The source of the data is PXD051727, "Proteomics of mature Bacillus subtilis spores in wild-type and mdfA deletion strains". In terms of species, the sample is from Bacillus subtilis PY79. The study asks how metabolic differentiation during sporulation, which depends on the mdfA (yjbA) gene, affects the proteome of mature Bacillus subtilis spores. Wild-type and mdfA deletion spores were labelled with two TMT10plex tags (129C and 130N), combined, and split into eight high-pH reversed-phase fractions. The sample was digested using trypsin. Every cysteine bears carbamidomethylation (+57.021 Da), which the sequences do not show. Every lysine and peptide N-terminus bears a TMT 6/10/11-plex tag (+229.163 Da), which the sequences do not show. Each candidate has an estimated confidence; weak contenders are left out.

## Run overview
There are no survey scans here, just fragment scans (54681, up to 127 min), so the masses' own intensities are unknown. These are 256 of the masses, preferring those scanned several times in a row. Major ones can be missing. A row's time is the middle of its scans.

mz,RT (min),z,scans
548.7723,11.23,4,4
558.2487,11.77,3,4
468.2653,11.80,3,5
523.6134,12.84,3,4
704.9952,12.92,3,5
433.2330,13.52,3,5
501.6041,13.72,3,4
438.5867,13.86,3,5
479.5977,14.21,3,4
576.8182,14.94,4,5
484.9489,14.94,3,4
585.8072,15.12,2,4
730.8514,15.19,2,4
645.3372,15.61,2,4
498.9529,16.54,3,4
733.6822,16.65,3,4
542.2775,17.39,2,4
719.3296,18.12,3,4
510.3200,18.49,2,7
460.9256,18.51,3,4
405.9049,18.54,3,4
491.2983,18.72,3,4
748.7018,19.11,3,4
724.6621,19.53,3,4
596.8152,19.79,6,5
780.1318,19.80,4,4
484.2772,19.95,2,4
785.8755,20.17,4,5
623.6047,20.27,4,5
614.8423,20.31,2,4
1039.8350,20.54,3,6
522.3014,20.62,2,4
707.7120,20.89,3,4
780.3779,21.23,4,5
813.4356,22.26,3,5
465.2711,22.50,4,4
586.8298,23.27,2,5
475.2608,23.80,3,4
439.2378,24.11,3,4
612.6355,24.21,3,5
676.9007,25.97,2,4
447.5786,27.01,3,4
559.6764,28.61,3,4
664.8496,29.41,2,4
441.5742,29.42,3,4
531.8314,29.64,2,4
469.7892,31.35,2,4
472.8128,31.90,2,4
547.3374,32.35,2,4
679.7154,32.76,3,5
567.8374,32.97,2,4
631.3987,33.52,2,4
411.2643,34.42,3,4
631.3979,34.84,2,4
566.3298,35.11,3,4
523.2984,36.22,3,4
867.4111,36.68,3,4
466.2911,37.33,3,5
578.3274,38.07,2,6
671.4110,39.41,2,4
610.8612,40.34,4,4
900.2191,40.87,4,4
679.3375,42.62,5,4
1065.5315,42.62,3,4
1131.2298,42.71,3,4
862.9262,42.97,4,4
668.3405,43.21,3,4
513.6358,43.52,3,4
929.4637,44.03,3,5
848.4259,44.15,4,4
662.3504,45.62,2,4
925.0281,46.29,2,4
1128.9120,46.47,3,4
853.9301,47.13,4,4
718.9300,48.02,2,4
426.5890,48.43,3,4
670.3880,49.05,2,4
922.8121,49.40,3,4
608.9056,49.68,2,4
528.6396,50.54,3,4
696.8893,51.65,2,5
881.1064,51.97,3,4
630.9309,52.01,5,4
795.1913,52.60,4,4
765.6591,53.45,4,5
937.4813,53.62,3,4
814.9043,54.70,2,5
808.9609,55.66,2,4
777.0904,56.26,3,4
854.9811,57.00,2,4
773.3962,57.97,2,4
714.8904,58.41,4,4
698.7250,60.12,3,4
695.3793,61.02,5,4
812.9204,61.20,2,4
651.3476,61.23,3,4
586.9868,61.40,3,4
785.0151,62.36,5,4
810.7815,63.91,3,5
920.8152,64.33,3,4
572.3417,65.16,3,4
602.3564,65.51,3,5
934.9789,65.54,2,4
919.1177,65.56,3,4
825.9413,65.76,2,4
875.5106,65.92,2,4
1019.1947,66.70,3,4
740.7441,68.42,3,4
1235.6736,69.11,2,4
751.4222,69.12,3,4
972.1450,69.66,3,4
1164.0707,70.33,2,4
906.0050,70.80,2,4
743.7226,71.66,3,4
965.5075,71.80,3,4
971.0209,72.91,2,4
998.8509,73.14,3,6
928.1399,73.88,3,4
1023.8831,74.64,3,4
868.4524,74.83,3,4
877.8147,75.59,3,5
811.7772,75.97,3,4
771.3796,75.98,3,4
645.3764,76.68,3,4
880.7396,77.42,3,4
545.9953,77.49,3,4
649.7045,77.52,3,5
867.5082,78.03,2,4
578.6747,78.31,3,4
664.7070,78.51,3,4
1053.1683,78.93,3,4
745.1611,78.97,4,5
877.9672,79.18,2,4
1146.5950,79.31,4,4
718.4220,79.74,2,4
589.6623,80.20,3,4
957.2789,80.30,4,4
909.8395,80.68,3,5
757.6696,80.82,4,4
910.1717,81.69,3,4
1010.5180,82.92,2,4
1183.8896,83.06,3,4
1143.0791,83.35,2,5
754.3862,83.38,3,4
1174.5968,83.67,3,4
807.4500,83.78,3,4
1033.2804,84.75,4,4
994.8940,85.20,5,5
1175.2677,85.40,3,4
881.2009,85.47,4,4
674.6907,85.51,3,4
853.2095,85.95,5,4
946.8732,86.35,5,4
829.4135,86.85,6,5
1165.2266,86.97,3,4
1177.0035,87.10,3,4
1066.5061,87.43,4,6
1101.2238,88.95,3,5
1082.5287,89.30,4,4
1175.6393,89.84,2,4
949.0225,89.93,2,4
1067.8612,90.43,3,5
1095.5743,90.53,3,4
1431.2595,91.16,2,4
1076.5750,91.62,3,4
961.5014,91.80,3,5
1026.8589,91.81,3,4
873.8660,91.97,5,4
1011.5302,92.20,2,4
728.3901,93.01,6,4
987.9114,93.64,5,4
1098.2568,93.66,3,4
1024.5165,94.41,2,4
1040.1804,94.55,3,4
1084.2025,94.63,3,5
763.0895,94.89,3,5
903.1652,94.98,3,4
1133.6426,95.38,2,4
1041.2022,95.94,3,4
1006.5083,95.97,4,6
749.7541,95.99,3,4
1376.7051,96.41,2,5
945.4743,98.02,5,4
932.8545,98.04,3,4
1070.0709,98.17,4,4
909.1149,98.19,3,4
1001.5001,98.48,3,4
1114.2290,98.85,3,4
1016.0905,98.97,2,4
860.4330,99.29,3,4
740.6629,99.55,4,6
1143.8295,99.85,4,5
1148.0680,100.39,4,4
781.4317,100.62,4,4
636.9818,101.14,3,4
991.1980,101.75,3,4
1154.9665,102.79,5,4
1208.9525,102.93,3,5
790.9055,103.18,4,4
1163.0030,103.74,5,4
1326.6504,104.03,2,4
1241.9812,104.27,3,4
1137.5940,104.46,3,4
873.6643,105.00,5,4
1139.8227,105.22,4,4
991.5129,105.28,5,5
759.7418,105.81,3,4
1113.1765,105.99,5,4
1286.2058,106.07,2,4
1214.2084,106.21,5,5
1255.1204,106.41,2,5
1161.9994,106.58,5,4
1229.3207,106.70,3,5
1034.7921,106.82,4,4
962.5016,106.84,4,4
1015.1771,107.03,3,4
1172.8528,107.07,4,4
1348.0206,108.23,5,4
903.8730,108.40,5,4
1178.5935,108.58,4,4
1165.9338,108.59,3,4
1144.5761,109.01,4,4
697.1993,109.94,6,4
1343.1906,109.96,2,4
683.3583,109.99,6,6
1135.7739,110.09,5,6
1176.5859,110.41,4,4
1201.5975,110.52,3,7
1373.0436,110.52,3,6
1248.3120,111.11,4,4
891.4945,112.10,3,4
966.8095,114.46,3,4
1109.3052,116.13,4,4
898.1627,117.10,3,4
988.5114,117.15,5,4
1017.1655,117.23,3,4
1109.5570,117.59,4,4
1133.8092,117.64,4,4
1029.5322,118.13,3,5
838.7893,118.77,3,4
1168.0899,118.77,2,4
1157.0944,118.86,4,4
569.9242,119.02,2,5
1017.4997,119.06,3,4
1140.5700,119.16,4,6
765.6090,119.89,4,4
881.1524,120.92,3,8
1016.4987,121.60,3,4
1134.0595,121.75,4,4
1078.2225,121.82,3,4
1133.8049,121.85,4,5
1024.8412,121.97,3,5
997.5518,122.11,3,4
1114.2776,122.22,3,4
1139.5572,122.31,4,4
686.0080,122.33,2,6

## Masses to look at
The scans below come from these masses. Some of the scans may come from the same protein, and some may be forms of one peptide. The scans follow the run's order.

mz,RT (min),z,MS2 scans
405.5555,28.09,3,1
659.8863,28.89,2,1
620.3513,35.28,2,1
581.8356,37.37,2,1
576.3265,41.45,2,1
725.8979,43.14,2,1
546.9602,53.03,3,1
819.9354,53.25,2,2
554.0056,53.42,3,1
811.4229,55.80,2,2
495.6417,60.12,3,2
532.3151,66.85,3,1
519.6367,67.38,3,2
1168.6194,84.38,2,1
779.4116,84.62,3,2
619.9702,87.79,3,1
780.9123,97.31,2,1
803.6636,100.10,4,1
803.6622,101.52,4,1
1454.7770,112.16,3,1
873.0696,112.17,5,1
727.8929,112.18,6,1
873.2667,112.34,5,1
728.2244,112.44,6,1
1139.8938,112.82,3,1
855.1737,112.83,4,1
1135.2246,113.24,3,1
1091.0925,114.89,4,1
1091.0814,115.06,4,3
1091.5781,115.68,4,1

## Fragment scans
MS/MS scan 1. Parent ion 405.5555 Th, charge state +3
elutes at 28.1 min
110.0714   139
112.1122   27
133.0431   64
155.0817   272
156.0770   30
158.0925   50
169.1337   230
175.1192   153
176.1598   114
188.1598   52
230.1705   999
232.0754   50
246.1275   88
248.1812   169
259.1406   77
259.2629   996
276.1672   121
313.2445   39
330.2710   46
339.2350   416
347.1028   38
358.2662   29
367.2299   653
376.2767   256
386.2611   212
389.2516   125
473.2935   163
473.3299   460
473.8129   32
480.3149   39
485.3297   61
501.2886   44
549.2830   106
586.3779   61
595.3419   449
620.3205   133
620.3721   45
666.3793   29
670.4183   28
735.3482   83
ID: HLDACITR
Conf.: 0.99
Protein: PTS system glucose-specific EIICBA component (ptsG, P20166)
Interpreted peaks: y1 = 175.1192 | y2 = 276.1672 | y3 = 389.2516 | y4 = 549.2830 | y5 = 620.3205 | y6 = 735.3482 | b1 = 367.2299 | b2 = 480.3149 | b3 = 595.3419 | b4 = 666.3793 | y1-NH3 = 158.0925 | y2-NH3 = 259.1406 | a1 = 339.2350 | internal DAC = 347.1028 | H immonium = 110.0714 | C(cam) immonium = 133.0431 | cleaved tag = 230.1705

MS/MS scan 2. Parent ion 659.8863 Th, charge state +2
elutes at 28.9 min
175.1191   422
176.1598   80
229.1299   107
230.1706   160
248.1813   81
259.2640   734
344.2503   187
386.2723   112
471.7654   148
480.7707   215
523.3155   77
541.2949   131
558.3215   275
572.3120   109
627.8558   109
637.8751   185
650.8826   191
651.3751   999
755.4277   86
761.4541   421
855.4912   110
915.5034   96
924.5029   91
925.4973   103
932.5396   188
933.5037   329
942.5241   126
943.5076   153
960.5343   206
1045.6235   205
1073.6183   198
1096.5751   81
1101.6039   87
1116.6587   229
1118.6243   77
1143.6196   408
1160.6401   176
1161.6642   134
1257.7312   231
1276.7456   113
ID: RGDTLTSIAR
Conf.: 0.99
Protein: Cortical fragment-lytic enzyme (sleL, P37531)
Interpreted peaks: y1 = 175.1191 | y7 = 761.4541 | y9 = 933.5037 | b1 = 386.2723 | b3 = 558.3215 | b7 = 960.5343 | b7^2+ = 480.7707 | b8 = 1073.6183 | y2-NH3 = 229.1299 | b3-NH3 = 541.2949 | b5-NH3 = 755.4277 | b6-H2O = 855.4912 | b7-H2O = 942.5241 | b7-NH3 = 943.5076 | b7-H2O^2+ = 471.7654 | a7 = 932.5396 | a8 = 1045.6235 | parent-H2O^2+ = 650.8826 | parent-NH3^2+ = 651.3751 | cleaved tag = 230.1706

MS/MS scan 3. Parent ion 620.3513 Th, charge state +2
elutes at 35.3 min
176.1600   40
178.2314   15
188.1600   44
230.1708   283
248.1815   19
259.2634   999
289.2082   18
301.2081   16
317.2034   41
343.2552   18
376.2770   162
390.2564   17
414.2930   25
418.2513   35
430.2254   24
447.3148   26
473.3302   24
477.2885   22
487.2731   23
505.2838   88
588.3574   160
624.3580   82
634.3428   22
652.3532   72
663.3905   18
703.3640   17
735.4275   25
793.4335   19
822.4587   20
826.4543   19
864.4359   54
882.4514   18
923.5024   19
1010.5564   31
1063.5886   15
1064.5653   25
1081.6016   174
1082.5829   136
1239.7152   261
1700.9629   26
ID: STSFPDK
Conf.: 0.99
Protein: UPF0354 protein YtpQ (ytpQ, O34496)
Interpreted peaks: y1 = 376.2770 | y3 = 588.3574 | y4 = 735.4275 | y5 = 822.4587 | y6 = 923.5024 | b1 = 317.2034 | b2 = 418.2513 | b3 = 505.2838 | b4 = 652.3532 | b6 = 864.4359 | b3-H2O = 487.2731 | b4-H2O = 634.3428 | a1 = 289.2082 | a2 = 390.2564 | a3 = 477.2885 | a4 = 624.3580 | cleaved tag = 230.1708

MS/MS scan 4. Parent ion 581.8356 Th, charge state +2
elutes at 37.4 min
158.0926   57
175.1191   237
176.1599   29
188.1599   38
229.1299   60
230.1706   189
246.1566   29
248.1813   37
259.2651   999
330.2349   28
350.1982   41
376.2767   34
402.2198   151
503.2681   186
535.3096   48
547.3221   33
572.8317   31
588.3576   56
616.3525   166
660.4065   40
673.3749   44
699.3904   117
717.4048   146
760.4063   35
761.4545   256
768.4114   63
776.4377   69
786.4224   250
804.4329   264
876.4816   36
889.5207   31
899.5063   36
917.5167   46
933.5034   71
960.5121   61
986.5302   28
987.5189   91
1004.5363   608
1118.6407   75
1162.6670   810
Against scan 2, this peptide measures about 156.10 Da lighter. The peaks in common include scan 2's y1 and y7. Moved by the same mass: scan 2's b3 to 402.2198 (b2 here), b7 to 804.4329 (b6 here), b8 to 917.5167 (b7 here).
ID: GDTLTSIAR
Conf.: 0.99
Protein: Cortical fragment-lytic enzyme (sleL, P37531) (or a close relative)
Interpreted peaks: y1 = 175.1191 | y2 = 246.1566 | y5 = 547.3221 | y6 = 660.4065 | y7 = 761.4545 | y8 = 876.4816 | b2 = 402.2198 | b3 = 503.2681 | b4 = 616.3525 | b5 = 717.4048 | b6 = 804.4329 | b7 = 917.5167 | y1-NH3 = 158.0926 | y2-NH3 = 229.1299 | b5-H2O = 699.3904 | b6-H2O = 786.4224 | b7-H2O = 899.5063 | a4 = 588.3576 | a6 = 776.4377 | a7 = 889.5207 | parent-H2O^2+ = 572.8317 | parent = 1162.6670 | cleaved tag = 230.1706

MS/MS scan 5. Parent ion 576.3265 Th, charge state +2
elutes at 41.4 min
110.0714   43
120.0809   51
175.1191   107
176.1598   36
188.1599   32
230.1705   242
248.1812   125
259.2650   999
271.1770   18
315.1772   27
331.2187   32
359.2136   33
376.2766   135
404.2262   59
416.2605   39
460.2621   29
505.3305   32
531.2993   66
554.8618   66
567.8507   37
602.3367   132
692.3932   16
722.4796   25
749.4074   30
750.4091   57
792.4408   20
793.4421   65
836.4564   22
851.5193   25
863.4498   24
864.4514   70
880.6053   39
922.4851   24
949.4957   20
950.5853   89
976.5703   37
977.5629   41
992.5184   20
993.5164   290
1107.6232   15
ID: ETAAFNLR selected as M+1
Conf.: 0.99
Protein: UPF0354 protein YtpQ (ytpQ, O34496)
Interpreted peaks: y1 = 175.1191 | y7 = 792.4408 | b1 = 359.2136 | b2 = 460.2621 | b3 = 531.2993 | b4 = 602.3367 | b5 = 749.4074 | b6 = 863.4498 | y2-NH3 = 271.1770 | a1 = 331.2187 | F immonium = 120.0809 | cleaved tag = 230.1705 | b5 13C = 750.4091 | y7 13C = 793.4421 | b6 13C = 864.4514

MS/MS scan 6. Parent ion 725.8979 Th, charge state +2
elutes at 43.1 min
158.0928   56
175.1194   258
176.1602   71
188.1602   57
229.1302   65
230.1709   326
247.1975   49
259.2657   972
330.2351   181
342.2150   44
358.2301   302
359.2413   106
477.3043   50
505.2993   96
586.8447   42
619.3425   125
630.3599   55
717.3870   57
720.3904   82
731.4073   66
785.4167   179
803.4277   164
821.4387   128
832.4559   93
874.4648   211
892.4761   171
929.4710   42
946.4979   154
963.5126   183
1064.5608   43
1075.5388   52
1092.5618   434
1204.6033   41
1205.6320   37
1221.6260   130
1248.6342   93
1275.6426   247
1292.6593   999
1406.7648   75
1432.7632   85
ID: QFNTTAAELAR
Conf.: 0.99
Protein: Cortical fragment-lytic enzyme (sleL, P37531)
Interpreted peaks: y1 = 175.1194 | y3 = 359.2413 | y6 = 630.3599 | y7 = 731.4073 | y8 = 832.4559 | y9 = 946.4979 | b1 = 358.2301 | b2 = 505.2993 | b3 = 619.3425 | b4 = 720.3904 | b5 = 821.4387 | b6 = 892.4761 | b7 = 963.5126 | b8 = 1092.5618 | b9 = 1205.6320 | y1-NH3 = 158.0928 | y2-NH3 = 229.1302 | y3-NH3 = 342.2150 | y9-NH3 = 929.4710 | b5-H2O = 803.4277 | b6-H2O = 874.4648 | b8-NH3 = 1075.5388 | a1 = 330.2351 | a2 = 477.3043 | a8 = 1064.5608 | parent-NH3^2+ = 717.3870 | cleaved tag = 230.1709

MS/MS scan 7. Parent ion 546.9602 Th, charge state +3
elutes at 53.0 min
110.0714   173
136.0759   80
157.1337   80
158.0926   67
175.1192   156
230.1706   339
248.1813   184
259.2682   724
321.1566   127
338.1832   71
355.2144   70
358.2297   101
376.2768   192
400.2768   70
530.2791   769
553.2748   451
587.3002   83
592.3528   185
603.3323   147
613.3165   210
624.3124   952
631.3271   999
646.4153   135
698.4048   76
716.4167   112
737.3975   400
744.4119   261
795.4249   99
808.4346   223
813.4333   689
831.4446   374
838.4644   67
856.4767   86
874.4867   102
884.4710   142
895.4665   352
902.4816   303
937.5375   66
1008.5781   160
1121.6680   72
ID: QGDTLSAIASQYR
Conf.: 0.99
Protein: Cortical fragment-lytic enzyme (sleL, P37531)
Interpreted peaks: y1 = 175.1192 | y2 = 338.1832 | y4 = 553.2748 | y5 = 624.3124 | y6 = 737.3975 | y7 = 808.4346 | y8 = 895.4665 | b1 = 358.2297 | b3 = 530.2791 | b4 = 631.3271 | b5 = 744.4119 | b6 = 831.4446 | b7 = 902.4816 | y1-NH3 = 158.0926 | y2-NH3 = 321.1566 | b4-H2O = 613.3165 | b6-H2O = 813.4333 | b7-H2O = 884.4710 | a4 = 603.3323 | a5 = 716.4167 | a7 = 874.4867 | Y immonium = 136.0759 | cleaved tag = 230.1706

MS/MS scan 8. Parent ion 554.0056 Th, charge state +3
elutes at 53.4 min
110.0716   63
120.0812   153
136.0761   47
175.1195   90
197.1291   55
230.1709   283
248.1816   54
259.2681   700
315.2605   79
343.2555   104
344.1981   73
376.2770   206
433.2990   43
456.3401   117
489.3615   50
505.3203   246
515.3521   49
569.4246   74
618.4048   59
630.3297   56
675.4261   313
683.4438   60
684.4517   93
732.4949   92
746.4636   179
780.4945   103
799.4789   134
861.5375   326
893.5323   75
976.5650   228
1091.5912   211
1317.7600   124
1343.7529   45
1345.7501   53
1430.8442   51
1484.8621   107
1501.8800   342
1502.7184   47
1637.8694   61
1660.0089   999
ID: ILLN[Deamidated]DETVKR
Conf.: 0.99
Protein: Cortical fragment-lytic enzyme (sleL, P37531)
Interpreted peaks: y1 = 175.1195 | y4 = 732.4949 | y5 = 861.5375 | y6 = 976.5650 | y7 = 1091.5912 | y9 = 1317.7600 | b1 = 343.2555 | b2 = 456.3401 | b3 = 569.4246 | b4 = 684.4517 | b5 = 799.4789 | y2-NH3 = 515.3521 | a1 = 315.2605 | parent = 1660.0089 | cleaved tag = 230.1709

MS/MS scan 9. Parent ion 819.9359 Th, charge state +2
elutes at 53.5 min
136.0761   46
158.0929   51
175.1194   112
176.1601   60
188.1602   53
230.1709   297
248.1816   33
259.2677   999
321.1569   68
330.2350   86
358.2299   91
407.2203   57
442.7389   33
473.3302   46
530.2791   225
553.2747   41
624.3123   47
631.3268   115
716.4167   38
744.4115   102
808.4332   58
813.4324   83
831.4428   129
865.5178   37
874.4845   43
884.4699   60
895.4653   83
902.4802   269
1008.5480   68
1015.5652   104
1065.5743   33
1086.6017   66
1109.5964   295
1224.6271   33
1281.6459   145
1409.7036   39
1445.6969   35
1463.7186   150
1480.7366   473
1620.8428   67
The same neutral mass as scan 7, in a different charge state and at about the same time. Shared peaks include scan 7's b5, b6, b7, y1, y4, y5, y7 and y8.
ID: QGDTLSAIASQYR
Conf.: 0.99
Protein: Cortical fragment-lytic enzyme (sleL, P37531)
Interpreted peaks: y1 = 175.1194 | y4 = 553.2747 | y5 = 624.3123 | y7 = 808.4332 | y8 = 895.4653 | y9 = 1008.5480 | y10 = 1109.5964 | y11 = 1224.6271 | y12 = 1281.6459 | b1 = 358.2299 | b3 = 530.2791 | b4 = 631.3268 | b5 = 744.4115 | b6 = 831.4428 | b7 = 902.4802 | b8 = 1015.5652 | b9 = 1086.6017 | y1-NH3 = 158.0929 | y2-NH3 = 321.1569 | b6-H2O = 813.4324 | b7-H2O = 884.4699 | a1 = 330.2350 | a5 = 716.4167 | a7 = 874.4845 | Y immonium = 136.0761 | cleaved tag = 230.1709

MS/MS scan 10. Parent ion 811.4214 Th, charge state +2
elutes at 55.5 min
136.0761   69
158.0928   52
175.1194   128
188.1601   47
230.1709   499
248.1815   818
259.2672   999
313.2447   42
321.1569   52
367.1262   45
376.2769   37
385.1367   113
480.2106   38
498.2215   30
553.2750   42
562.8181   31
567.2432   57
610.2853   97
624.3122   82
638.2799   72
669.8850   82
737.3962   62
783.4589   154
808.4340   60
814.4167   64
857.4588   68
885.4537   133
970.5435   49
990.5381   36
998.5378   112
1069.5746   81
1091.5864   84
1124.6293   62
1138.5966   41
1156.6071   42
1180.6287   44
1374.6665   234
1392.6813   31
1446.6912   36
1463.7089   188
Against scan 9, the neutral mass is about 17.03 Da lighter. The peaks in common include scan 9's y1, y4, y5 and y7. Moved by the same mass: scan 9's b6 to 814.4167, b7 to 885.4537, b8 to 998.5378, b9 to 1069.5746.
ID: Q[Ammonia-loss]GDTLSAIASQYR
Conf.: 0.70
Protein: Cortical fragment-lytic enzyme (sleL, P37531), if the peptide is right
Interpreted peaks: y1 = 175.1194 | y4 = 553.2750 | y5 = 624.3122 | y6 = 737.3962 | y7 = 808.4340 | b6 = 814.4167 | b7 = 885.4537 | b8 = 998.5378 | b9 = 1069.5746 | b10 = 1156.6071 | y1-NH3 = 158.0928 | y2-NH3 = 321.1569 | y9-H2O = 990.5381 | y10-H2O = 1091.5864 | b10-H2O = 1138.5966 | a7 = 857.4588 | a8 = 970.5435 | Y immonium = 136.0761 | cleaved tag = 230.1709

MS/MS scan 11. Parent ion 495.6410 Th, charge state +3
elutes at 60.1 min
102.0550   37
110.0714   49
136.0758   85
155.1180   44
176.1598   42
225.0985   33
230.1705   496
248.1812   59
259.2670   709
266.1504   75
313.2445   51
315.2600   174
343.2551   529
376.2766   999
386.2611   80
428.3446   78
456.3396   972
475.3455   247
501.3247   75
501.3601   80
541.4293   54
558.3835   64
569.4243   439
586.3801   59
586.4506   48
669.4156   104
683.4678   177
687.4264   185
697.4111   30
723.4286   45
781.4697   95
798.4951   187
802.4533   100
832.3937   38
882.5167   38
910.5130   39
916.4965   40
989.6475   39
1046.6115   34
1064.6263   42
Relative to scan 8, the neutral mass is about 175.09 Da lighter. Recurring here: that scan's b1, b2 and b3. Shifted by that mass: scan 8's y7 to 916.4965 (y6 here).
ID: ILLNDET[Dehydrated]VK
Conf.: 0.85
Protein: Cortical fragment-lytic enzyme (sleL, P37531)
Interpreted peaks: y1 = 376.2766 | y2 = 475.3455 | y3 = 558.3835 | y4 = 687.4264 | y5 = 802.4533 | y6 = 916.4965 | b1 = 343.2551 | b2 = 456.3396 | b3 = 569.4243 | b4 = 683.4678 | b5 = 798.4951 | y4-H2O = 669.4156 | b5-NH3 = 781.4697 | b6-NH3 = 910.5130 | a1 = 315.2600 | a2 = 428.3446 | a3 = 541.4293 | E immonium = 102.0550 | cleaved tag = 230.1705

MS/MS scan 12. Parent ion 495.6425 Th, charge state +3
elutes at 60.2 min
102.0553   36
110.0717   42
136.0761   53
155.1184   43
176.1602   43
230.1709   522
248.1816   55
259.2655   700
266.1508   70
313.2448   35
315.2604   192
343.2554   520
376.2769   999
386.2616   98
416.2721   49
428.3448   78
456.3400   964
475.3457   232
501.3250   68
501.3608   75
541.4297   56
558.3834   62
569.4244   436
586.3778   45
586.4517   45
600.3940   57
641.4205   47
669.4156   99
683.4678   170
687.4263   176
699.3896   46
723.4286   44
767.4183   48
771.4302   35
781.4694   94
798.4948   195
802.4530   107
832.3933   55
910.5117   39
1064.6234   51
The same precursor as scan 11 and at about the same time. The peaks in common include that scan's b3, b4, b5, y1, y2, y3, y4 and y5.
ID: ILLNDET[Dehydrated]VK
Conf.: 0.80
Other candidates: ILLNDE[Dehydrated]TVK (0.05)
Protein: Cortical fragment-lytic enzyme (sleL, P37531)
Interpreted peaks for the leading candidate: y1 = 376.2769 | y2 = 475.3457 | y3 = 558.3834 | y4 = 687.4263 | y5 = 802.4530 | b1 = 343.2554 | b2 = 456.3400 | b3 = 569.4244 | b4 = 683.4678 | b5 = 798.4948 | y4-H2O = 669.4156 | b5-NH3 = 781.4694 | b6-NH3 = 910.5117 | a1 = 315.2604 | a2 = 428.3448 | a3 = 541.4297 | E immonium = 102.0553 | cleaved tag = 230.1709

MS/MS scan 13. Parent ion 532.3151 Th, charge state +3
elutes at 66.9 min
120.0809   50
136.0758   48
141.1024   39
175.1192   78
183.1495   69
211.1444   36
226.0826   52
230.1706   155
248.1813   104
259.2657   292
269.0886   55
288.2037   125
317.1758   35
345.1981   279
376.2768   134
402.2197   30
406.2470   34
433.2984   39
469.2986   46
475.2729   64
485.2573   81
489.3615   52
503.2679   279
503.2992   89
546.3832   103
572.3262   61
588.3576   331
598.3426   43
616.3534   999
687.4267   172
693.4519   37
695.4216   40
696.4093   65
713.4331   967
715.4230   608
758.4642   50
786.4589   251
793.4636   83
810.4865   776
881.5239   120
ID: NGTLVAPPLTNLR
Conf.: 0.90
Protein: Cortical fragment-lytic enzyme (sleL, P37531)
Interpreted peaks: y1 = 175.1192 | y2 = 288.2037 | y4 = 503.2992 | y6 = 713.4331 | y7 = 810.4865 | y8 = 881.5239 | y6-H2O = 695.4216 | y6-NH3 = 696.4093 | y7-NH3 = 793.4636 | b3-NH3 = 485.2573 | b4-NH3 = 598.3426 | cleaved tag = 230.1706

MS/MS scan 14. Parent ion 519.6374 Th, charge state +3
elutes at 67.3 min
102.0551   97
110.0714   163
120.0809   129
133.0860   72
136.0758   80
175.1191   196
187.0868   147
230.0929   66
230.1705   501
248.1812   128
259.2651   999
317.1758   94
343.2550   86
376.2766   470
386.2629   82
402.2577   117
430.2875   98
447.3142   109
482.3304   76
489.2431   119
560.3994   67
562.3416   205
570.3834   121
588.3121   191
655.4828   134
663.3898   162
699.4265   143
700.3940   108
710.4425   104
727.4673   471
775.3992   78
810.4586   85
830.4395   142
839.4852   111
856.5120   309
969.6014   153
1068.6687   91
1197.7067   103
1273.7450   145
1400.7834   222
ID: RLLN[Deamidated]EIVENAR
Conf.: 0.98
Protein: Cortical fragment-lytic enzyme (sleL, P37531)
Interpreted peaks: y1 = 175.1191 | y4 = 489.2431 | y5 = 588.3121 | y7 = 830.4395 | b4 = 727.4673 | b5 = 856.5120 | b6 = 969.6014 | b7 = 1068.6687 | b8 = 1197.7067 | b2-NH3 = 482.3304 | b4-NH3 = 710.4425 | b5-NH3 = 839.4852 | E immonium = 102.0551 | cleaved tag = 230.1705

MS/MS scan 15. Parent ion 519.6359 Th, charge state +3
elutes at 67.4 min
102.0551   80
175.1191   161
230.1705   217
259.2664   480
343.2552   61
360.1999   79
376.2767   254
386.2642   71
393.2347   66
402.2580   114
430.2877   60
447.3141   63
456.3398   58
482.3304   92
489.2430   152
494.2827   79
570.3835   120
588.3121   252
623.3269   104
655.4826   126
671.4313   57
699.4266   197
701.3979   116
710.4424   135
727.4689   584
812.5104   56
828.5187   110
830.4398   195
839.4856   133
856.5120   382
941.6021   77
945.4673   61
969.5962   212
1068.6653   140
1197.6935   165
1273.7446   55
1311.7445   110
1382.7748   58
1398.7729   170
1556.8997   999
The same precursor as scan 14 and at about the same time. Recurring here: that scan's b4, b5, b6, b7, y1, y4, y5 and y7.
ID: RLLN[Deamidated]EIVENAR
Conf.: 0.99
Protein: Cortical fragment-lytic enzyme (sleL, P37531)
Interpreted peaks: y1 = 175.1191 | y3 = 360.1999 | y4 = 489.2430 | y5 = 588.3121 | y6 = 701.3979 | y7 = 830.4398 | y8 = 945.4673 | b4 = 727.4689 | b5 = 856.5120 | b6 = 969.5962 | b7 = 1068.6653 | b9 = 1311.7445 | b2-NH3 = 482.3304 | b4-NH3 = 710.4424 | b5-NH3 = 839.4856 | a5 = 828.5187 | a6 = 941.6021 | parent = 1556.8997 | E immonium = 102.0551 | cleaved tag = 230.1705

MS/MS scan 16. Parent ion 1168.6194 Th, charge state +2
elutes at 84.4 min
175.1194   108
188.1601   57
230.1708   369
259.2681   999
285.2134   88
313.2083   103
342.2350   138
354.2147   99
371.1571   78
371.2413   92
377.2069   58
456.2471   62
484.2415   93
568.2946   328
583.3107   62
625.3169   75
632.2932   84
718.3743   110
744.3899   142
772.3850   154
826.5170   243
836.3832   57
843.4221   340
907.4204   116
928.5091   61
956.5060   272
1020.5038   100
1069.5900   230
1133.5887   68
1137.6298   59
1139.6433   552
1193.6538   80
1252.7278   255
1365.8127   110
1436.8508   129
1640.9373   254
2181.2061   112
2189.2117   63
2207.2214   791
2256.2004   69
ID: M[Oxidation]M[Oxidation]GDGFAILPSEGIVVSPVR
Conf.: 0.90
Protein: PTS system glucose-specific EIICBA component (ptsG, P20166)
Interpreted peaks: y1 = 175.1194 | y3 = 371.2413 | y8 = 826.5170 | y11 = 1139.6433 | y12 = 1252.7278 | y13 = 1365.8127 | y14 = 1436.8508 | y16 = 1640.9373 | b1 = 377.2069 | y3-NH3 = 354.2147 | b4-CH4SO = 632.2932 | b6-CH4SO = 836.3832 | b7-CH4SO = 907.4204 | b8-CH4SO = 1020.5038 | b9-CH4SO = 1133.5887 | internal PSEG = 371.1571 | internal PSEGI = 484.2415 | internal PSEGIV = 583.3107 | cleaved tag = 230.1708

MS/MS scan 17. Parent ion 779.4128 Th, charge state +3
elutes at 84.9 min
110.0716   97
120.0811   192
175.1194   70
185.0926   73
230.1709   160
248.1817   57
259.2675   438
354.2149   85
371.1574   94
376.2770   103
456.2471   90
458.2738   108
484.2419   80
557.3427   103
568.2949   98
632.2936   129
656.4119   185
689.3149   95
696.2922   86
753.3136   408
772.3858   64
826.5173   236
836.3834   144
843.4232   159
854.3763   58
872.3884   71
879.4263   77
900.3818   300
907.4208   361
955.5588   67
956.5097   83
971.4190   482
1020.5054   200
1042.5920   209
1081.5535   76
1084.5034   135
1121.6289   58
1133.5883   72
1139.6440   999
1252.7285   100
Same neutral mass as scan 16, in a different charge state. Shared peaks include scan 16's y1, y8, y11 and y12.
ID: M[Oxidation]M[Oxidation]GDGFAILPSEGIVVSPVR
Conf.: 0.99
Protein: PTS system glucose-specific EIICBA component (ptsG, P20166)
Interpreted peaks: y1 = 175.1194 | y4 = 458.2738 | y5 = 557.3427 | y6 = 656.4119 | y8 = 826.5173 | y9 = 955.5588 | y10 = 1042.5920 | y11 = 1139.6440 | y12 = 1252.7285 | b4 = 696.2922 | b5 = 753.3136 | b6 = 900.3818 | b7 = 971.4190 | b8 = 1084.5034 | y3-NH3 = 354.2149 | y11-H2O = 1121.6289 | b4-CH4SO = 632.2936 | b5-CH4SO = 689.3149 | b6-CH4SO = 836.3834 | b7-CH4SO = 907.4208 | b8-CH4SO = 1020.5054 | b9-CH4SO = 1133.5883 | a6 = 872.3884 | internal PS = 185.0926 | internal PSEG = 371.1574 | internal PSEGI = 484.2419 | F immonium = 120.0811 | cleaved tag = 230.1709

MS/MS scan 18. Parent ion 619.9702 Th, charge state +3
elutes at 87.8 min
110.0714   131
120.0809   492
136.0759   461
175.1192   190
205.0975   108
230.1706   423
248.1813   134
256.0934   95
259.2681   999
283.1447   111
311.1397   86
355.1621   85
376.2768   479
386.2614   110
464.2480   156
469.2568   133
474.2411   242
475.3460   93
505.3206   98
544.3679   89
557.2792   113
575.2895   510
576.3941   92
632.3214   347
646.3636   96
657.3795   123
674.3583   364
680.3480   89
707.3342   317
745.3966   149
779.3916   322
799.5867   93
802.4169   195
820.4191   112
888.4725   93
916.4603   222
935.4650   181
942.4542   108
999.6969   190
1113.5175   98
ID: EDTVAGNYFYFFR
Conf.: 0.99
Protein: UPF0354 protein YtpQ (ytpQ, O34496)
Interpreted peaks: y1 = 175.1192 | y3 = 469.2568 | y4 = 632.3214 | y5 = 779.3916 | y6 = 942.4542 | y8 = 1113.5175 | b2 = 474.2411 | b3 = 575.2895 | b4 = 674.3583 | b5 = 745.3966 | b6 = 802.4169 | b7 = 916.4603 | b3-H2O = 557.2792 | a4 = 646.3636 | internal YF-CO = 283.1447 | internal YF = 311.1397 | F immonium = 120.0809 | Y immonium = 136.0759 | cleaved tag = 230.1706

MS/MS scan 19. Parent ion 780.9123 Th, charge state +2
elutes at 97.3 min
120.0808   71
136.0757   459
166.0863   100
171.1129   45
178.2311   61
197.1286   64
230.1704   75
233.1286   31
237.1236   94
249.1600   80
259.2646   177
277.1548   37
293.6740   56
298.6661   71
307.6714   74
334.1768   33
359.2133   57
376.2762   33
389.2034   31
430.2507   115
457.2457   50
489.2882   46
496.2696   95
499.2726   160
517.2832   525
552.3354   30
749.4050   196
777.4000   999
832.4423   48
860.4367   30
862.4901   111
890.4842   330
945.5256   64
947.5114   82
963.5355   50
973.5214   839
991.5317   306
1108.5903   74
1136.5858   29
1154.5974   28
ID: EASPYLTYLGAF
Conf.: 0.99
Protein: Cortical fragment-lytic enzyme (sleL, P37531)
Interpreted peaks: y1 = 166.0863 | y2 = 237.1236 | b1 = 359.2133 | b2 = 430.2507 | b3 = 517.2832 | b5 = 777.4000 | b6 = 890.4842 | b7 = 991.5317 | b8 = 1154.5974 | b3-H2O = 499.2726 | b7-H2O = 973.5214 | b8-H2O = 1136.5858 | a3 = 489.2882 | a5 = 749.4050 | a6 = 862.4901 | a7 = 963.5355 | internal LG = 171.1129 | internal YL-CO = 249.1600 | internal YL = 277.1548 | internal YLG = 334.1768 | F immonium = 120.0808 | Y immonium = 136.0757 | cleaved tag = 230.1704

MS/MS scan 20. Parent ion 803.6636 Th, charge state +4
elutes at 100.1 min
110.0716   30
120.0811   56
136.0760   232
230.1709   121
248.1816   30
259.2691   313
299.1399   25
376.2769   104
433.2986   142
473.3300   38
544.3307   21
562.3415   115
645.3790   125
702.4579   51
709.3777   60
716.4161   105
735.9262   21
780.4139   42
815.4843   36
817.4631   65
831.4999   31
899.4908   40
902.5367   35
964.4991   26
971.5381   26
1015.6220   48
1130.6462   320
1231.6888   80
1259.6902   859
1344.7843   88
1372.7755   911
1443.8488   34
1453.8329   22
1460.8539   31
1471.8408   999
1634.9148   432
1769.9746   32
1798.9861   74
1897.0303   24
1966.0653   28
ID: KDEAIDEIVYYVSEAM[Oxidation]TAM[Oxidation]EGK
Conf.: 0.99
Protein: UPF0354 protein YtpQ (ytpQ, O34496)
Interpreted peaks: y1 = 376.2769 | y2 = 433.2986 | y3 = 562.3415 | y4 = 709.3777 | y5 = 780.4139 | b2 = 702.4579 | b3 = 831.4999 | b4 = 902.5367 | b5 = 1015.6220 | b6 = 1130.6462 | b7 = 1259.6902 | b8 = 1372.7755 | b9 = 1471.8408 | b10 = 1634.9148 | b11^2+ = 899.4908 | b12 = 1897.0303 | y3-H2O = 544.3307 | y4-CH4SO = 645.3790 | y5-CH4SO = 716.4161 | y6-CH4SO = 817.4631 | y7-CH4SO = 964.4991 | b9-H2O = 1453.8329 | b13-H2O = 1966.0653 | a7 = 1231.6888 | a8 = 1344.7843 | a9 = 1443.8488 | Y immonium = 136.0760 | cleaved tag = 230.1709

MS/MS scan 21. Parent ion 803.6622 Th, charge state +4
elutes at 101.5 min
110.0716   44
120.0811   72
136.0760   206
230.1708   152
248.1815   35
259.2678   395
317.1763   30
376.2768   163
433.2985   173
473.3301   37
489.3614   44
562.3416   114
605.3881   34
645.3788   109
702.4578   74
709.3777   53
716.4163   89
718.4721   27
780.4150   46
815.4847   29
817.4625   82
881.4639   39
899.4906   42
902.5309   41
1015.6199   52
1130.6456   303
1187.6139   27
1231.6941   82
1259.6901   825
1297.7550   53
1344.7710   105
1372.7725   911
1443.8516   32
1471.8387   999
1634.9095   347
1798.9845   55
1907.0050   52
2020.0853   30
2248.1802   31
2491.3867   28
The same precursor as scan 20. The peaks in common include that scan's b9, b10, b11^2+, y1, y2, y3, y4 and y5.
ID: KDEAIDEIVYYVSEAM[Oxidation]TAM[Oxidation]EGK
Conf.: 0.99
Protein: UPF0354 protein YtpQ (ytpQ, O34496)
Interpreted peaks: y1 = 376.2768 | y2 = 433.2985 | y3 = 562.3416 | y4 = 709.3777 | y5 = 780.4150 | y6 = 881.4639 | b2 = 702.4578 | b4 = 902.5309 | b5 = 1015.6199 | b6 = 1130.6456 | b7 = 1259.6901 | b8 = 1372.7725 | b9 = 1471.8387 | b10 = 1634.9095 | b11^2+ = 899.4906 | y4-CH4SO = 645.3788 | y5-CH4SO = 716.4163 | y6-CH4SO = 817.4625 | a7 = 1231.6941 | a9 = 1443.8516 | Y immonium = 136.0760 | cleaved tag = 230.1708

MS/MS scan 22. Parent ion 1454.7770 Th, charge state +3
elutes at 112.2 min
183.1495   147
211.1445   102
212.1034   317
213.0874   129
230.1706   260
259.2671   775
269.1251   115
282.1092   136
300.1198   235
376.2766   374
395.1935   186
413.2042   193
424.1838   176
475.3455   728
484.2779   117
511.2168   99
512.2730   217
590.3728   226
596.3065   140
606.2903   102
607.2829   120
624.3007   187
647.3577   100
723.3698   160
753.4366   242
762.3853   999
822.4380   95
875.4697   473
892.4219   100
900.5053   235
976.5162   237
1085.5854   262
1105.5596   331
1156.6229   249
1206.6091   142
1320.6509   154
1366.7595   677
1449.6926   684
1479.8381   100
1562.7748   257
ID: TTTNDITETNEIPNPDSLVVGQTIVIPIAGQFYDVK selected as M+1
Conf.: 0.85
Other candidates: TTTNDITETNEIPN[Deamidated]PDSLVVGQTIVIPIAGQFYDVK (0.10)
Protein: Cortical fragment-lytic enzyme (sleL, P37531)
Interpreted peaks for the leading candidate: y1 = 376.2766 | y2 = 475.3455 | y3 = 590.3728 | y4 = 753.4366 | y5 = 900.5053 | y7 = 1085.5854 | y8 = 1156.6229 | y10 = 1366.7595 | y11 = 1479.8381 | b4 = 647.3577 | b5 = 762.3853 | b6 = 875.4697 | b7 = 976.5162 | b8 = 1105.5596 | b9 = 1206.6091 | b10 = 1320.6509 | b11 = 1449.6926 | b12 = 1562.7748 | internal IP-CO = 183.1495 | internal IP = 211.1445 | internal PN = 212.1034 | internal PD = 213.0874 | internal PDS-H2O = 282.1092 | internal PDS = 300.1198 | internal PDSL = 413.2042 | internal PNPD = 424.1838 | internal PNPDS = 511.2168 | internal PDSLV = 512.2730 | internal PNPDSL = 624.3007 | cleaved tag = 230.1706

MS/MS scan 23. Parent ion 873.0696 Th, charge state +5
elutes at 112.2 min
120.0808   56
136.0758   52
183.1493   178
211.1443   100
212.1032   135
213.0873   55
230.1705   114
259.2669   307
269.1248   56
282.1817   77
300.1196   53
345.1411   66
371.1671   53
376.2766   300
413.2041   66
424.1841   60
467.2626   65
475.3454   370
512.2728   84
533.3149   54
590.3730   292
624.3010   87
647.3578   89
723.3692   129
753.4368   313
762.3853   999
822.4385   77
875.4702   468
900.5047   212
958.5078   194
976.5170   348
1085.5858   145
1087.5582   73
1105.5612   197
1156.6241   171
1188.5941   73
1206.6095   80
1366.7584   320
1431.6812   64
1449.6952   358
ID: TTTNDITETNEIPNPDSLVVGQTIVIPIAGQFYDVK
Conf.: 0.90
Protein: Cortical fragment-lytic enzyme (sleL, P37531)
Interpreted peaks: y1 = 376.2766 | y2 = 475.3454 | y3 = 590.3730 | y4 = 753.4368 | y5 = 900.5047 | y7 = 1085.5858 | y8 = 1156.6241 | y10 = 1366.7584 | b3 = 533.3149 | b4 = 647.3578 | b5 = 762.3853 | b6 = 875.4702 | b7 = 976.5170 | b8 = 1105.5612 | b9 = 1206.6095 | b11 = 1449.6952 | b7-H2O = 958.5078 | b8-H2O = 1087.5582 | b9-H2O = 1188.5941 | b11-H2O = 1431.6812 | internal IP-CO = 183.1493 | internal IP = 211.1443 | internal PN = 212.1032 | internal PD = 213.0873 | internal PIA = 282.1817 | internal PDS = 300.1196 | internal ETN = 345.1411 | internal PDSL = 413.2041 | internal PNPD = 424.1841 | internal PIAGQ = 467.2626 | internal PDSLV = 512.2728 | internal PNPDSL = 624.3010 | F immonium = 120.0808 | Y immonium = 136.0758 | cleaved tag = 230.1705

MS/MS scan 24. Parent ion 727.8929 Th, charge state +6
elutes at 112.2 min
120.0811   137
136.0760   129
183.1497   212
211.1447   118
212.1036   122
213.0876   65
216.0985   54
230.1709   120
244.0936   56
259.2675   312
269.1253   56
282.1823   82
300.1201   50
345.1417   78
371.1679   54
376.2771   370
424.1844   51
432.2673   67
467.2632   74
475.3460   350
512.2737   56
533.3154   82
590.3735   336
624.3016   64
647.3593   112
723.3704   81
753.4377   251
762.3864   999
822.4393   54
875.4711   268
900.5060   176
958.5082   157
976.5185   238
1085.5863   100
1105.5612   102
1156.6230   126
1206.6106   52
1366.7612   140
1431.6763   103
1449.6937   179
ID: TTTNDITETNEIPNPDSLVVGQTIVIPIAGQFYDVK selected as M+1
Conf.: 0.80
Other candidates: TTTNDITETNEIPN[Deamidated]PDSLVVGQTIVIPIAGQFYDVK (0.05)
Protein: Cortical fragment-lytic enzyme (sleL, P37531)
Interpreted peaks for the leading candidate: y1 = 376.2771 | y2 = 475.3460 | y3 = 590.3735 | y4 = 753.4377 | y5 = 900.5060 | y7 = 1085.5863 | y8 = 1156.6230 | y10 = 1366.7612 | b2 = 432.2673 | b3 = 533.3154 | b4 = 647.3593 | b5 = 762.3864 | b6 = 875.4711 | b7 = 976.5185 | b8 = 1105.5612 | b9 = 1206.6106 | b11 = 1449.6937 | b7-H2O = 958.5082 | b11-H2O = 1431.6763 | internal IP-CO = 183.1497 | internal IP = 211.1447 | internal PN = 212.1036 | internal PD = 213.0876 | internal TN = 216.0985 | internal NE = 244.0936 | internal PIA = 282.1823 | internal PDS = 300.1201 | internal ETN = 345.1417 | internal PNPD = 424.1844 | internal PIAGQ = 467.2632 | internal PDSLV = 512.2737 | internal PNPDSL = 624.3016 | F immonium = 120.0811 | Y immonium = 136.0760 | cleaved tag = 230.1709

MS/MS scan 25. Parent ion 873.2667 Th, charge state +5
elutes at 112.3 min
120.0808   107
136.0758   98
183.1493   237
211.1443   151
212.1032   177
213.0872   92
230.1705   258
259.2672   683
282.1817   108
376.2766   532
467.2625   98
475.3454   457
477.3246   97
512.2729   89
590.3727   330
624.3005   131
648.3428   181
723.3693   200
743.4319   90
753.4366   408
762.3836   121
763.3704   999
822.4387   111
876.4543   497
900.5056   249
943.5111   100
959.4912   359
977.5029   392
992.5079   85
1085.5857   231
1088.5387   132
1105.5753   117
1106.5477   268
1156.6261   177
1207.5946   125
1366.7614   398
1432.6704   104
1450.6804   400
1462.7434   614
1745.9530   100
Relative to scan 23, the neutral mass is about 0.99 Da heavier. Shared peaks include that scan's y1, y2, y3, y4, y5, y7, y8 and y10. Shifted by that mass: scan 23's b4 to 648.3428, b5 to 763.3704, b6 to 876.4543, b7 to 977.5029, b8 to 1106.5477.
ID: TTTN[Deamidated]DITETNEIPNPDSLVVGQTIVIPIAGQFYDVK
Conf.: 0.85
Protein: Cortical fragment-lytic enzyme (sleL, P37531)
Interpreted peaks: y1 = 376.2766 | y2 = 475.3454 | y3 = 590.3727 | y4 = 753.4366 | y5 = 900.5056 | y7 = 1085.5857 | y8 = 1156.6261 | y10 = 1366.7614 | b4 = 648.3428 | b5 = 763.3704 | b6 = 876.4543 | b7 = 977.5029 | b8 = 1106.5477 | b9 = 1207.5946 | b11 = 1450.6804 | b7-H2O = 959.4912 | b8-H2O = 1088.5387 | b11-H2O = 1432.6704 | internal IP-CO = 183.1493 | internal IP = 211.1443 | internal PN = 212.1032 | internal PD = 213.0872 | internal PIA = 282.1817 | internal PIAGQ = 467.2625 | internal PDSLV = 512.2729 | internal PNPDSL = 624.3005 | F immonium = 120.0808 | Y immonium = 136.0758 | cleaved tag = 230.1705

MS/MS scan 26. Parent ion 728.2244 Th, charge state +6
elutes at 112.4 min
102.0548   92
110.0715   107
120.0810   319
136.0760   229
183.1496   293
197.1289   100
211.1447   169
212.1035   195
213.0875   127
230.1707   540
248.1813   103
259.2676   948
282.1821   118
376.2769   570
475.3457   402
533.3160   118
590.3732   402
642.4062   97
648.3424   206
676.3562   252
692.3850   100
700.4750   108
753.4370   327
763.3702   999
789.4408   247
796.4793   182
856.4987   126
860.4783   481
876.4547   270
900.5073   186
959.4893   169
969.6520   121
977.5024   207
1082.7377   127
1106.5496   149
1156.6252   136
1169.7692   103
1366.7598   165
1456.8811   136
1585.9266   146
ID: TTTN[Deamidated]DITETNEIPNPDSLVVGQTIVIPIAGQFYDVK selected as M+2
Conf.: 0.90
Protein: Cortical fragment-lytic enzyme (sleL, P37531)
Interpreted peaks: y1 = 376.2769 | y2 = 475.3457 | y3 = 590.3732 | y4 = 753.4370 | y5 = 900.5073 | y8 = 1156.6252 | y10 = 1366.7598 | b3 = 533.3160 | b4 = 648.3424 | b5 = 763.3702 | b6 = 876.4547 | b7 = 977.5024 | b8 = 1106.5496 | b7-H2O = 959.4893 | internal IP-CO = 183.1496 | internal IP = 211.1447 | internal PN = 212.1035 | internal PD = 213.0875 | internal PIA = 282.1821 | E immonium = 102.0548 | F immonium = 120.0810 | Y immonium = 136.0760 | cleaved tag = 230.1707

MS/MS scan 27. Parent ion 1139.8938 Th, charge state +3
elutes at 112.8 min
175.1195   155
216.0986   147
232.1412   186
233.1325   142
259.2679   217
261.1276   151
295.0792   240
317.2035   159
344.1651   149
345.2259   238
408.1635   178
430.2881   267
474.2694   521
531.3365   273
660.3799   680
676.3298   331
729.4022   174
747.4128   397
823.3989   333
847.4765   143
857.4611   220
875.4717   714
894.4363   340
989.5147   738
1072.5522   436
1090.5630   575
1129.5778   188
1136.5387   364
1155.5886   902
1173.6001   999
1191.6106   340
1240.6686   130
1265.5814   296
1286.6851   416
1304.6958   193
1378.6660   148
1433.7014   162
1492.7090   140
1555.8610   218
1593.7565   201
ID: SITESQNTTLM[Oxidation]M[Oxidation]IITNLENQAFSDELGR
Conf.: 0.99
Protein: Cortical fragment-lytic enzyme (sleL, P37531)
Interpreted peaks: y1 = 175.1195 | y2 = 232.1412 | y3 = 345.2259 | y4 = 474.2694 | y6 = 676.3298 | y7 = 823.3989 | y8 = 894.4363 | y10 = 1136.5387 | y11 = 1265.5814 | y12 = 1378.6660 | y13 = 1492.7090 | y14 = 1593.7565 | b1 = 317.2035 | b2 = 430.2881 | b3 = 531.3365 | b4 = 660.3799 | b5 = 747.4128 | b6 = 875.4717 | b7 = 989.5147 | b8 = 1090.5630 | b9 = 1191.6106 | b10 = 1304.6958 | b5-H2O = 729.4022 | b6-H2O = 857.4611 | b8-H2O = 1072.5522 | b9-H2O = 1173.6001 | b10-H2O = 1286.6851 | a6 = 847.4765 | internal SQ = 216.0986 | internal LM[Oxidation]-CO = 233.1325 | internal LM[Oxidation] = 261.1276 | internal M[Oxidation]M[Oxidation] = 295.0792 | internal LM[Oxidation]M[Oxidation] = 408.1635

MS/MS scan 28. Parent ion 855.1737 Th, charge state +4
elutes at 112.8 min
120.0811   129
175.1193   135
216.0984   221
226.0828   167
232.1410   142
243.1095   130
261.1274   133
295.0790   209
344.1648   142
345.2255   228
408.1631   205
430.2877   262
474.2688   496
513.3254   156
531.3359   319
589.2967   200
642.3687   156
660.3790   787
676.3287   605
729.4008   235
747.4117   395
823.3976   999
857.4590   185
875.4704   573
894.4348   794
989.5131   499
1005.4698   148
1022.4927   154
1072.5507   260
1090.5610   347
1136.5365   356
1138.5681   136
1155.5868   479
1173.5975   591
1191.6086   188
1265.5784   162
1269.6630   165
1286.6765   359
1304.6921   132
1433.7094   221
The same neutral mass as scan 27, at another charge and at about the same time. Shared peaks include scan 27's y2, y3, y4, y6, y7, y8, y10 and y11.
ID: SITESQNTTLM[Oxidation]M[Oxidation]IITNLENQAFSDELGR
Conf.: 0.99
Protein: Cortical fragment-lytic enzyme (sleL, P37531)
Interpreted peaks: y1 = 175.1193 | y2 = 232.1410 | y3 = 345.2255 | y4 = 474.2688 | y5 = 589.2967 | y6 = 676.3287 | y7 = 823.3976 | y8 = 894.4348 | y9 = 1022.4927 | y10 = 1136.5365 | y11 = 1265.5784 | b2 = 430.2877 | b3 = 531.3359 | b4 = 660.3790 | b5 = 747.4117 | b6 = 875.4704 | b7 = 989.5131 | b8 = 1090.5610 | b9 = 1191.6086 | b10 = 1304.6921 | y9-NH3 = 1005.4698 | b3-H2O = 513.3254 | b4-H2O = 642.3687 | b5-H2O = 729.4008 | b6-H2O = 857.4590 | b8-H2O = 1072.5507 | b9-H2O = 1173.5975 | b10-H2O = 1286.6765 | b11-H2O = 1433.7094 | internal SQ = 216.0984 | internal QN = 243.1095 | internal LM[Oxidation] = 261.1274 | internal M[Oxidation]M[Oxidation] = 295.0790 | internal LM[Oxidation]M[Oxidation] = 408.1631 | F immonium = 120.0811

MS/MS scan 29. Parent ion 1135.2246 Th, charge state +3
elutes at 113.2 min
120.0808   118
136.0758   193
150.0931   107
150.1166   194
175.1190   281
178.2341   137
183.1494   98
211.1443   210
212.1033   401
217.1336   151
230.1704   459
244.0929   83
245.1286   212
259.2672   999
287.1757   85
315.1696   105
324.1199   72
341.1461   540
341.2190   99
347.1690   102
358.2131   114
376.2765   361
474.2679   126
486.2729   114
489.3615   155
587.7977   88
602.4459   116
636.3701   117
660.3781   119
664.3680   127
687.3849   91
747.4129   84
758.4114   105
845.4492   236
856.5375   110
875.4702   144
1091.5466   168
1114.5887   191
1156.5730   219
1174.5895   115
ID: SITESQN[Deamidated]TTLM[Oxidation]MIITNLENQAFSDELGR selected as M+1
Conf.: 0.50
Protein: Cortical fragment-lytic enzyme (sleL, P37531), if the peptide is right
Interpreted peaks: y1 = 175.1190 | y4 = 474.2679 | y20^2+ = 1156.5730 | b4 = 660.3781 | b5 = 747.4129 | b6 = 875.4702 | b8 = 1091.5466 | b9-H2O = 1174.5895 | F immonium = 120.0808 | cleaved tag = 230.1704

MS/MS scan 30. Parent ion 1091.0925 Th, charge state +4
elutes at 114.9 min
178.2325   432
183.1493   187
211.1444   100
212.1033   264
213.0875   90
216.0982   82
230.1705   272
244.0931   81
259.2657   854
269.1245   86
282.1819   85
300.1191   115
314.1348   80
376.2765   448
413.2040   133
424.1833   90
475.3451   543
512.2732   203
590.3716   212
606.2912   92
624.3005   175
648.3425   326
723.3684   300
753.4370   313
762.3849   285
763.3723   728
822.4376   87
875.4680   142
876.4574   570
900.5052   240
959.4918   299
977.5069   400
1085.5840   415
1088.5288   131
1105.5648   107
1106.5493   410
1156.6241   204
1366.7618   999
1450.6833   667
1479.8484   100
The same neutral mass as scan 23, in a different charge state, but 3 min later. The peaks in common include that scan's y1, y2, y3, y4, y5, y7, y8 and y10.
ID: TTTNDITETNEIPNPDSLVVGQTIVIPIAGQFYDVK
Conf.: 0.90
Protein: Cortical fragment-lytic enzyme (sleL, P37531)
Interpreted peaks: y1 = 376.2765 | y2 = 475.3451 | y3 = 590.3716 | y4 = 753.4370 | y5 = 900.5052 | y7 = 1085.5840 | y8 = 1156.6241 | y10 = 1366.7618 | y11 = 1479.8484 | b5 = 762.3849 | b6 = 875.4680 | b8 = 1105.5648 | b7-NH3 = 959.4918 | b8-NH3 = 1088.5288 | internal PIA = 282.1819 | internal PDS = 300.1191 | internal PDSL = 413.2040 | internal PNPD = 424.1833 | internal PDSLV = 512.2732 | internal PNPDSL = 624.3005 | cleaved tag = 230.1705

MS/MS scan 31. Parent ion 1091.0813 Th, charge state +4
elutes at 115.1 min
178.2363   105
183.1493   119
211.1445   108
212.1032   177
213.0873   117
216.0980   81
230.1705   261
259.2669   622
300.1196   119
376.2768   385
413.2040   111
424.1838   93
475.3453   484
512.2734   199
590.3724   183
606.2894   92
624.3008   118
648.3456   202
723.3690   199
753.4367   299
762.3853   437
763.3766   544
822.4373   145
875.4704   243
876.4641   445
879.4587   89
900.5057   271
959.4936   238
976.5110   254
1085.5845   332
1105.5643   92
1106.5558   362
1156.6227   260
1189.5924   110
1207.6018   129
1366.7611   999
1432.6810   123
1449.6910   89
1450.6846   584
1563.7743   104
Same neutral mass as scan 23, in a different charge state, but 3 min later. Shared peaks include scan 23's y1, y2, y3, y4, y5, y7, y8 and y10.
ID: TTTNDITETNEIPNPDSLVVGQTIVIPIAGQFYDVK
Conf.: 0.90
Protein: Cortical fragment-lytic enzyme (sleL, P37531)
Interpreted peaks: y1 = 376.2768 | y2 = 475.3453 | y3 = 590.3724 | y4 = 753.4367 | y5 = 900.5057 | y7 = 1085.5845 | y8 = 1156.6227 | y10 = 1366.7611 | b5 = 762.3853 | b6 = 875.4704 | b7 = 976.5110 | b8 = 1105.5643 | b11 = 1449.6910 | b7-NH3 = 959.4936 | b9-NH3 = 1189.5924 | b11-NH3 = 1432.6810 | internal IP-CO = 183.1493 | internal IP = 211.1445 | internal PN = 212.1032 | internal PD = 213.0873 | internal TN = 216.0980 | internal PDS = 300.1196 | internal PDSL = 413.2040 | internal PNPD = 424.1838 | internal PDSLV = 512.2734 | internal PNPDSL = 624.3008 | cleaved tag = 230.1705

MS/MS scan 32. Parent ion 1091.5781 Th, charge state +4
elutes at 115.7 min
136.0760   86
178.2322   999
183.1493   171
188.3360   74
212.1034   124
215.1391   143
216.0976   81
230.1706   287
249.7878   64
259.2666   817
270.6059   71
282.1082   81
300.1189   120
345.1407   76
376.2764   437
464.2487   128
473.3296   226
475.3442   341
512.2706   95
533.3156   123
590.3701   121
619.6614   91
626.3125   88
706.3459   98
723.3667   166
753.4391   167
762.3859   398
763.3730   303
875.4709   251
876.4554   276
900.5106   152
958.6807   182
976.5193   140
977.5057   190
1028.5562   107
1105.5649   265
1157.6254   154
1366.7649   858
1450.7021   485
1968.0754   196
ID: TTTNDITETN[Deamidated]EIPNPDSLVVGQTIVIPIAGQFYDVK selected as M+1
Conf.: 0.40
Other candidates: TTTNDITETN[Deamidated]EIPN[Deamidated]PDSLVVGQTIVIPIAGQFYDVK (0.35); TTTNDITETN[Deamidated]EIPNPDSLVVGQ[Deamidated]TIVIPIAGQFYDVK (0.10)
Protein: Cortical fragment-lytic enzyme (sleL, P37531), if the peptide is right
Interpreted peaks for the leading candidate: y1 = 376.2764 | y2 = 475.3442 | y3 = 590.3701 | y4 = 753.4391 | y5 = 900.5106 | y6 = 1028.5562 | y10 = 1366.7649 | b3 = 533.3156 | b5 = 762.3859 | b6 = 875.4709 | b7 = 976.5193 | b8 = 1105.5649 | b11 = 1450.7021 | internal PN = 212.1034 | internal IT = 215.1391 | internal TN = 216.0976 | internal PDS-H2O = 282.1082 | internal PDS = 300.1189 | internal PDSLV = 512.2706 | Y immonium = 136.0760 | cleaved tag = 230.1706

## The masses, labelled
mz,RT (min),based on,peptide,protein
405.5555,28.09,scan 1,HLDACITR,ptsG
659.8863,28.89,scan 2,RGDTLTSIAR,sleL
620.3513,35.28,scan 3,STSFPDK,ytpQ
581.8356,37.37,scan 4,GDTLTSIAR,sleL (or a close relative)
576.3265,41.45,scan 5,ETAAFNLR selected as M+1,ytpQ
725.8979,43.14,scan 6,QFNTTAAELAR,sleL
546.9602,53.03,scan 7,QGDTLSAIASQYR,sleL
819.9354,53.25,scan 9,QGDTLSAIASQYR,sleL
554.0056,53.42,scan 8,ILLN[Deamidated]DETVKR,sleL
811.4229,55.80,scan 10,Q[Ammonia-loss]GDTLSAIASQYR (uncertain),"sleL, if the peptide is right"
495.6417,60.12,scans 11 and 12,ILLNDET[Dehydrated]VK,sleL
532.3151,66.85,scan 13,NGTLVAPPLTNLR,sleL
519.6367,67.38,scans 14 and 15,RLLN[Deamidated]EIVENAR,sleL
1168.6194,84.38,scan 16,M[Oxidation]M[Oxidation]GDGFAILPSEGIVVSPVR,ptsG
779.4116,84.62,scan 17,M[Oxidation]M[Oxidation]GDGFAILPSEGIVVSPVR,ptsG
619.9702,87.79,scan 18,EDTVAGNYFYFFR,ytpQ
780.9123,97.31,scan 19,EASPYLTYLGAF,sleL
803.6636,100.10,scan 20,KDEAIDEIVYYVSEAM[Oxidation]TAM[Oxidation]EGK,ytpQ
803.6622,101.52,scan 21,KDEAIDEIVYYVSEAM[Oxidation]TAM[Oxidation]EGK,ytpQ
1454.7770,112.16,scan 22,TTTNDITETNEIPNPDSLVVGQTIVIPIAGQFYDVK selected as M+1,sleL
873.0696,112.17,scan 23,TTTNDITETNEIPNPDSLVVGQTIVIPIAGQFYDVK,sleL
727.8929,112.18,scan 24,TTTNDITETNEIPNPDSLVVGQTIVIPIAGQFYDVK selected as M+1 (uncertain),sleL
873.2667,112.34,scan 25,TTTN[Deamidated]DITETNEIPNPDSLVVGQTIVIPIAGQFYDVK,sleL
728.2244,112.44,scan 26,TTTN[Deamidated]DITETNEIPNPDSLVVGQTIVIPIAGQFYDVK selected as M+2,sleL
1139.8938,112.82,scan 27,SITESQNTTLM[Oxidation]M[Oxidation]IITNLENQAFSDELGR,sleL
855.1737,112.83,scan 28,SITESQNTTLM[Oxidation]M[Oxidation]IITNLENQAFSDELGR,sleL
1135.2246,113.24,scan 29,SITESQN[Deamidated]TTLM[Oxidation]MIITNLENQAFSDELGR selected as M+1 (only a guess),"sleL, if the peptide is right"
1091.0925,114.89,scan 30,TTTNDITETNEIPNPDSLVVGQTIVIPIAGQFYDVK,sleL
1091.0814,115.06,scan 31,TTTNDITETNEIPNPDSLVVGQTIVIPIAGQFYDVK,sleL
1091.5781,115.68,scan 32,TTTNDITETN[Deamidated]EIPNPDSLVVGQTIVIPIAGQFYDVK selected as M+1 (only a guess),"sleL, if the peptide is right"

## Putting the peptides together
- Scans 1, 16 and 17: 2 peptides of PTS system glucose-specific EIICBA component (ptsG, P20166). These scans cover residues 457-464 and 575-594 of its 699 residues.
- Scans 2, 4, 6, 7, 8, 9, 11, 12, 13, 14, 15, 19, 22, 23, 24, 25, 26, 27, 28, 30 and 31: 11 peptides of Cortical fragment-lytic enzyme (sleL, P37531). These scans cover residues 8-77, 126-137 and 144-205 of its 431 residues. 1 of the peptides could also come from a close relative. Scans 10, 29 and 32 may belong here too.
- Scans 3, 5, 18, 20 and 21: 4 peptides of UPF0354 protein YtpQ (ytpQ, O34496). These scans cover residues 58-79, 96-102, 150-157 and 165-177 of its 269 residues.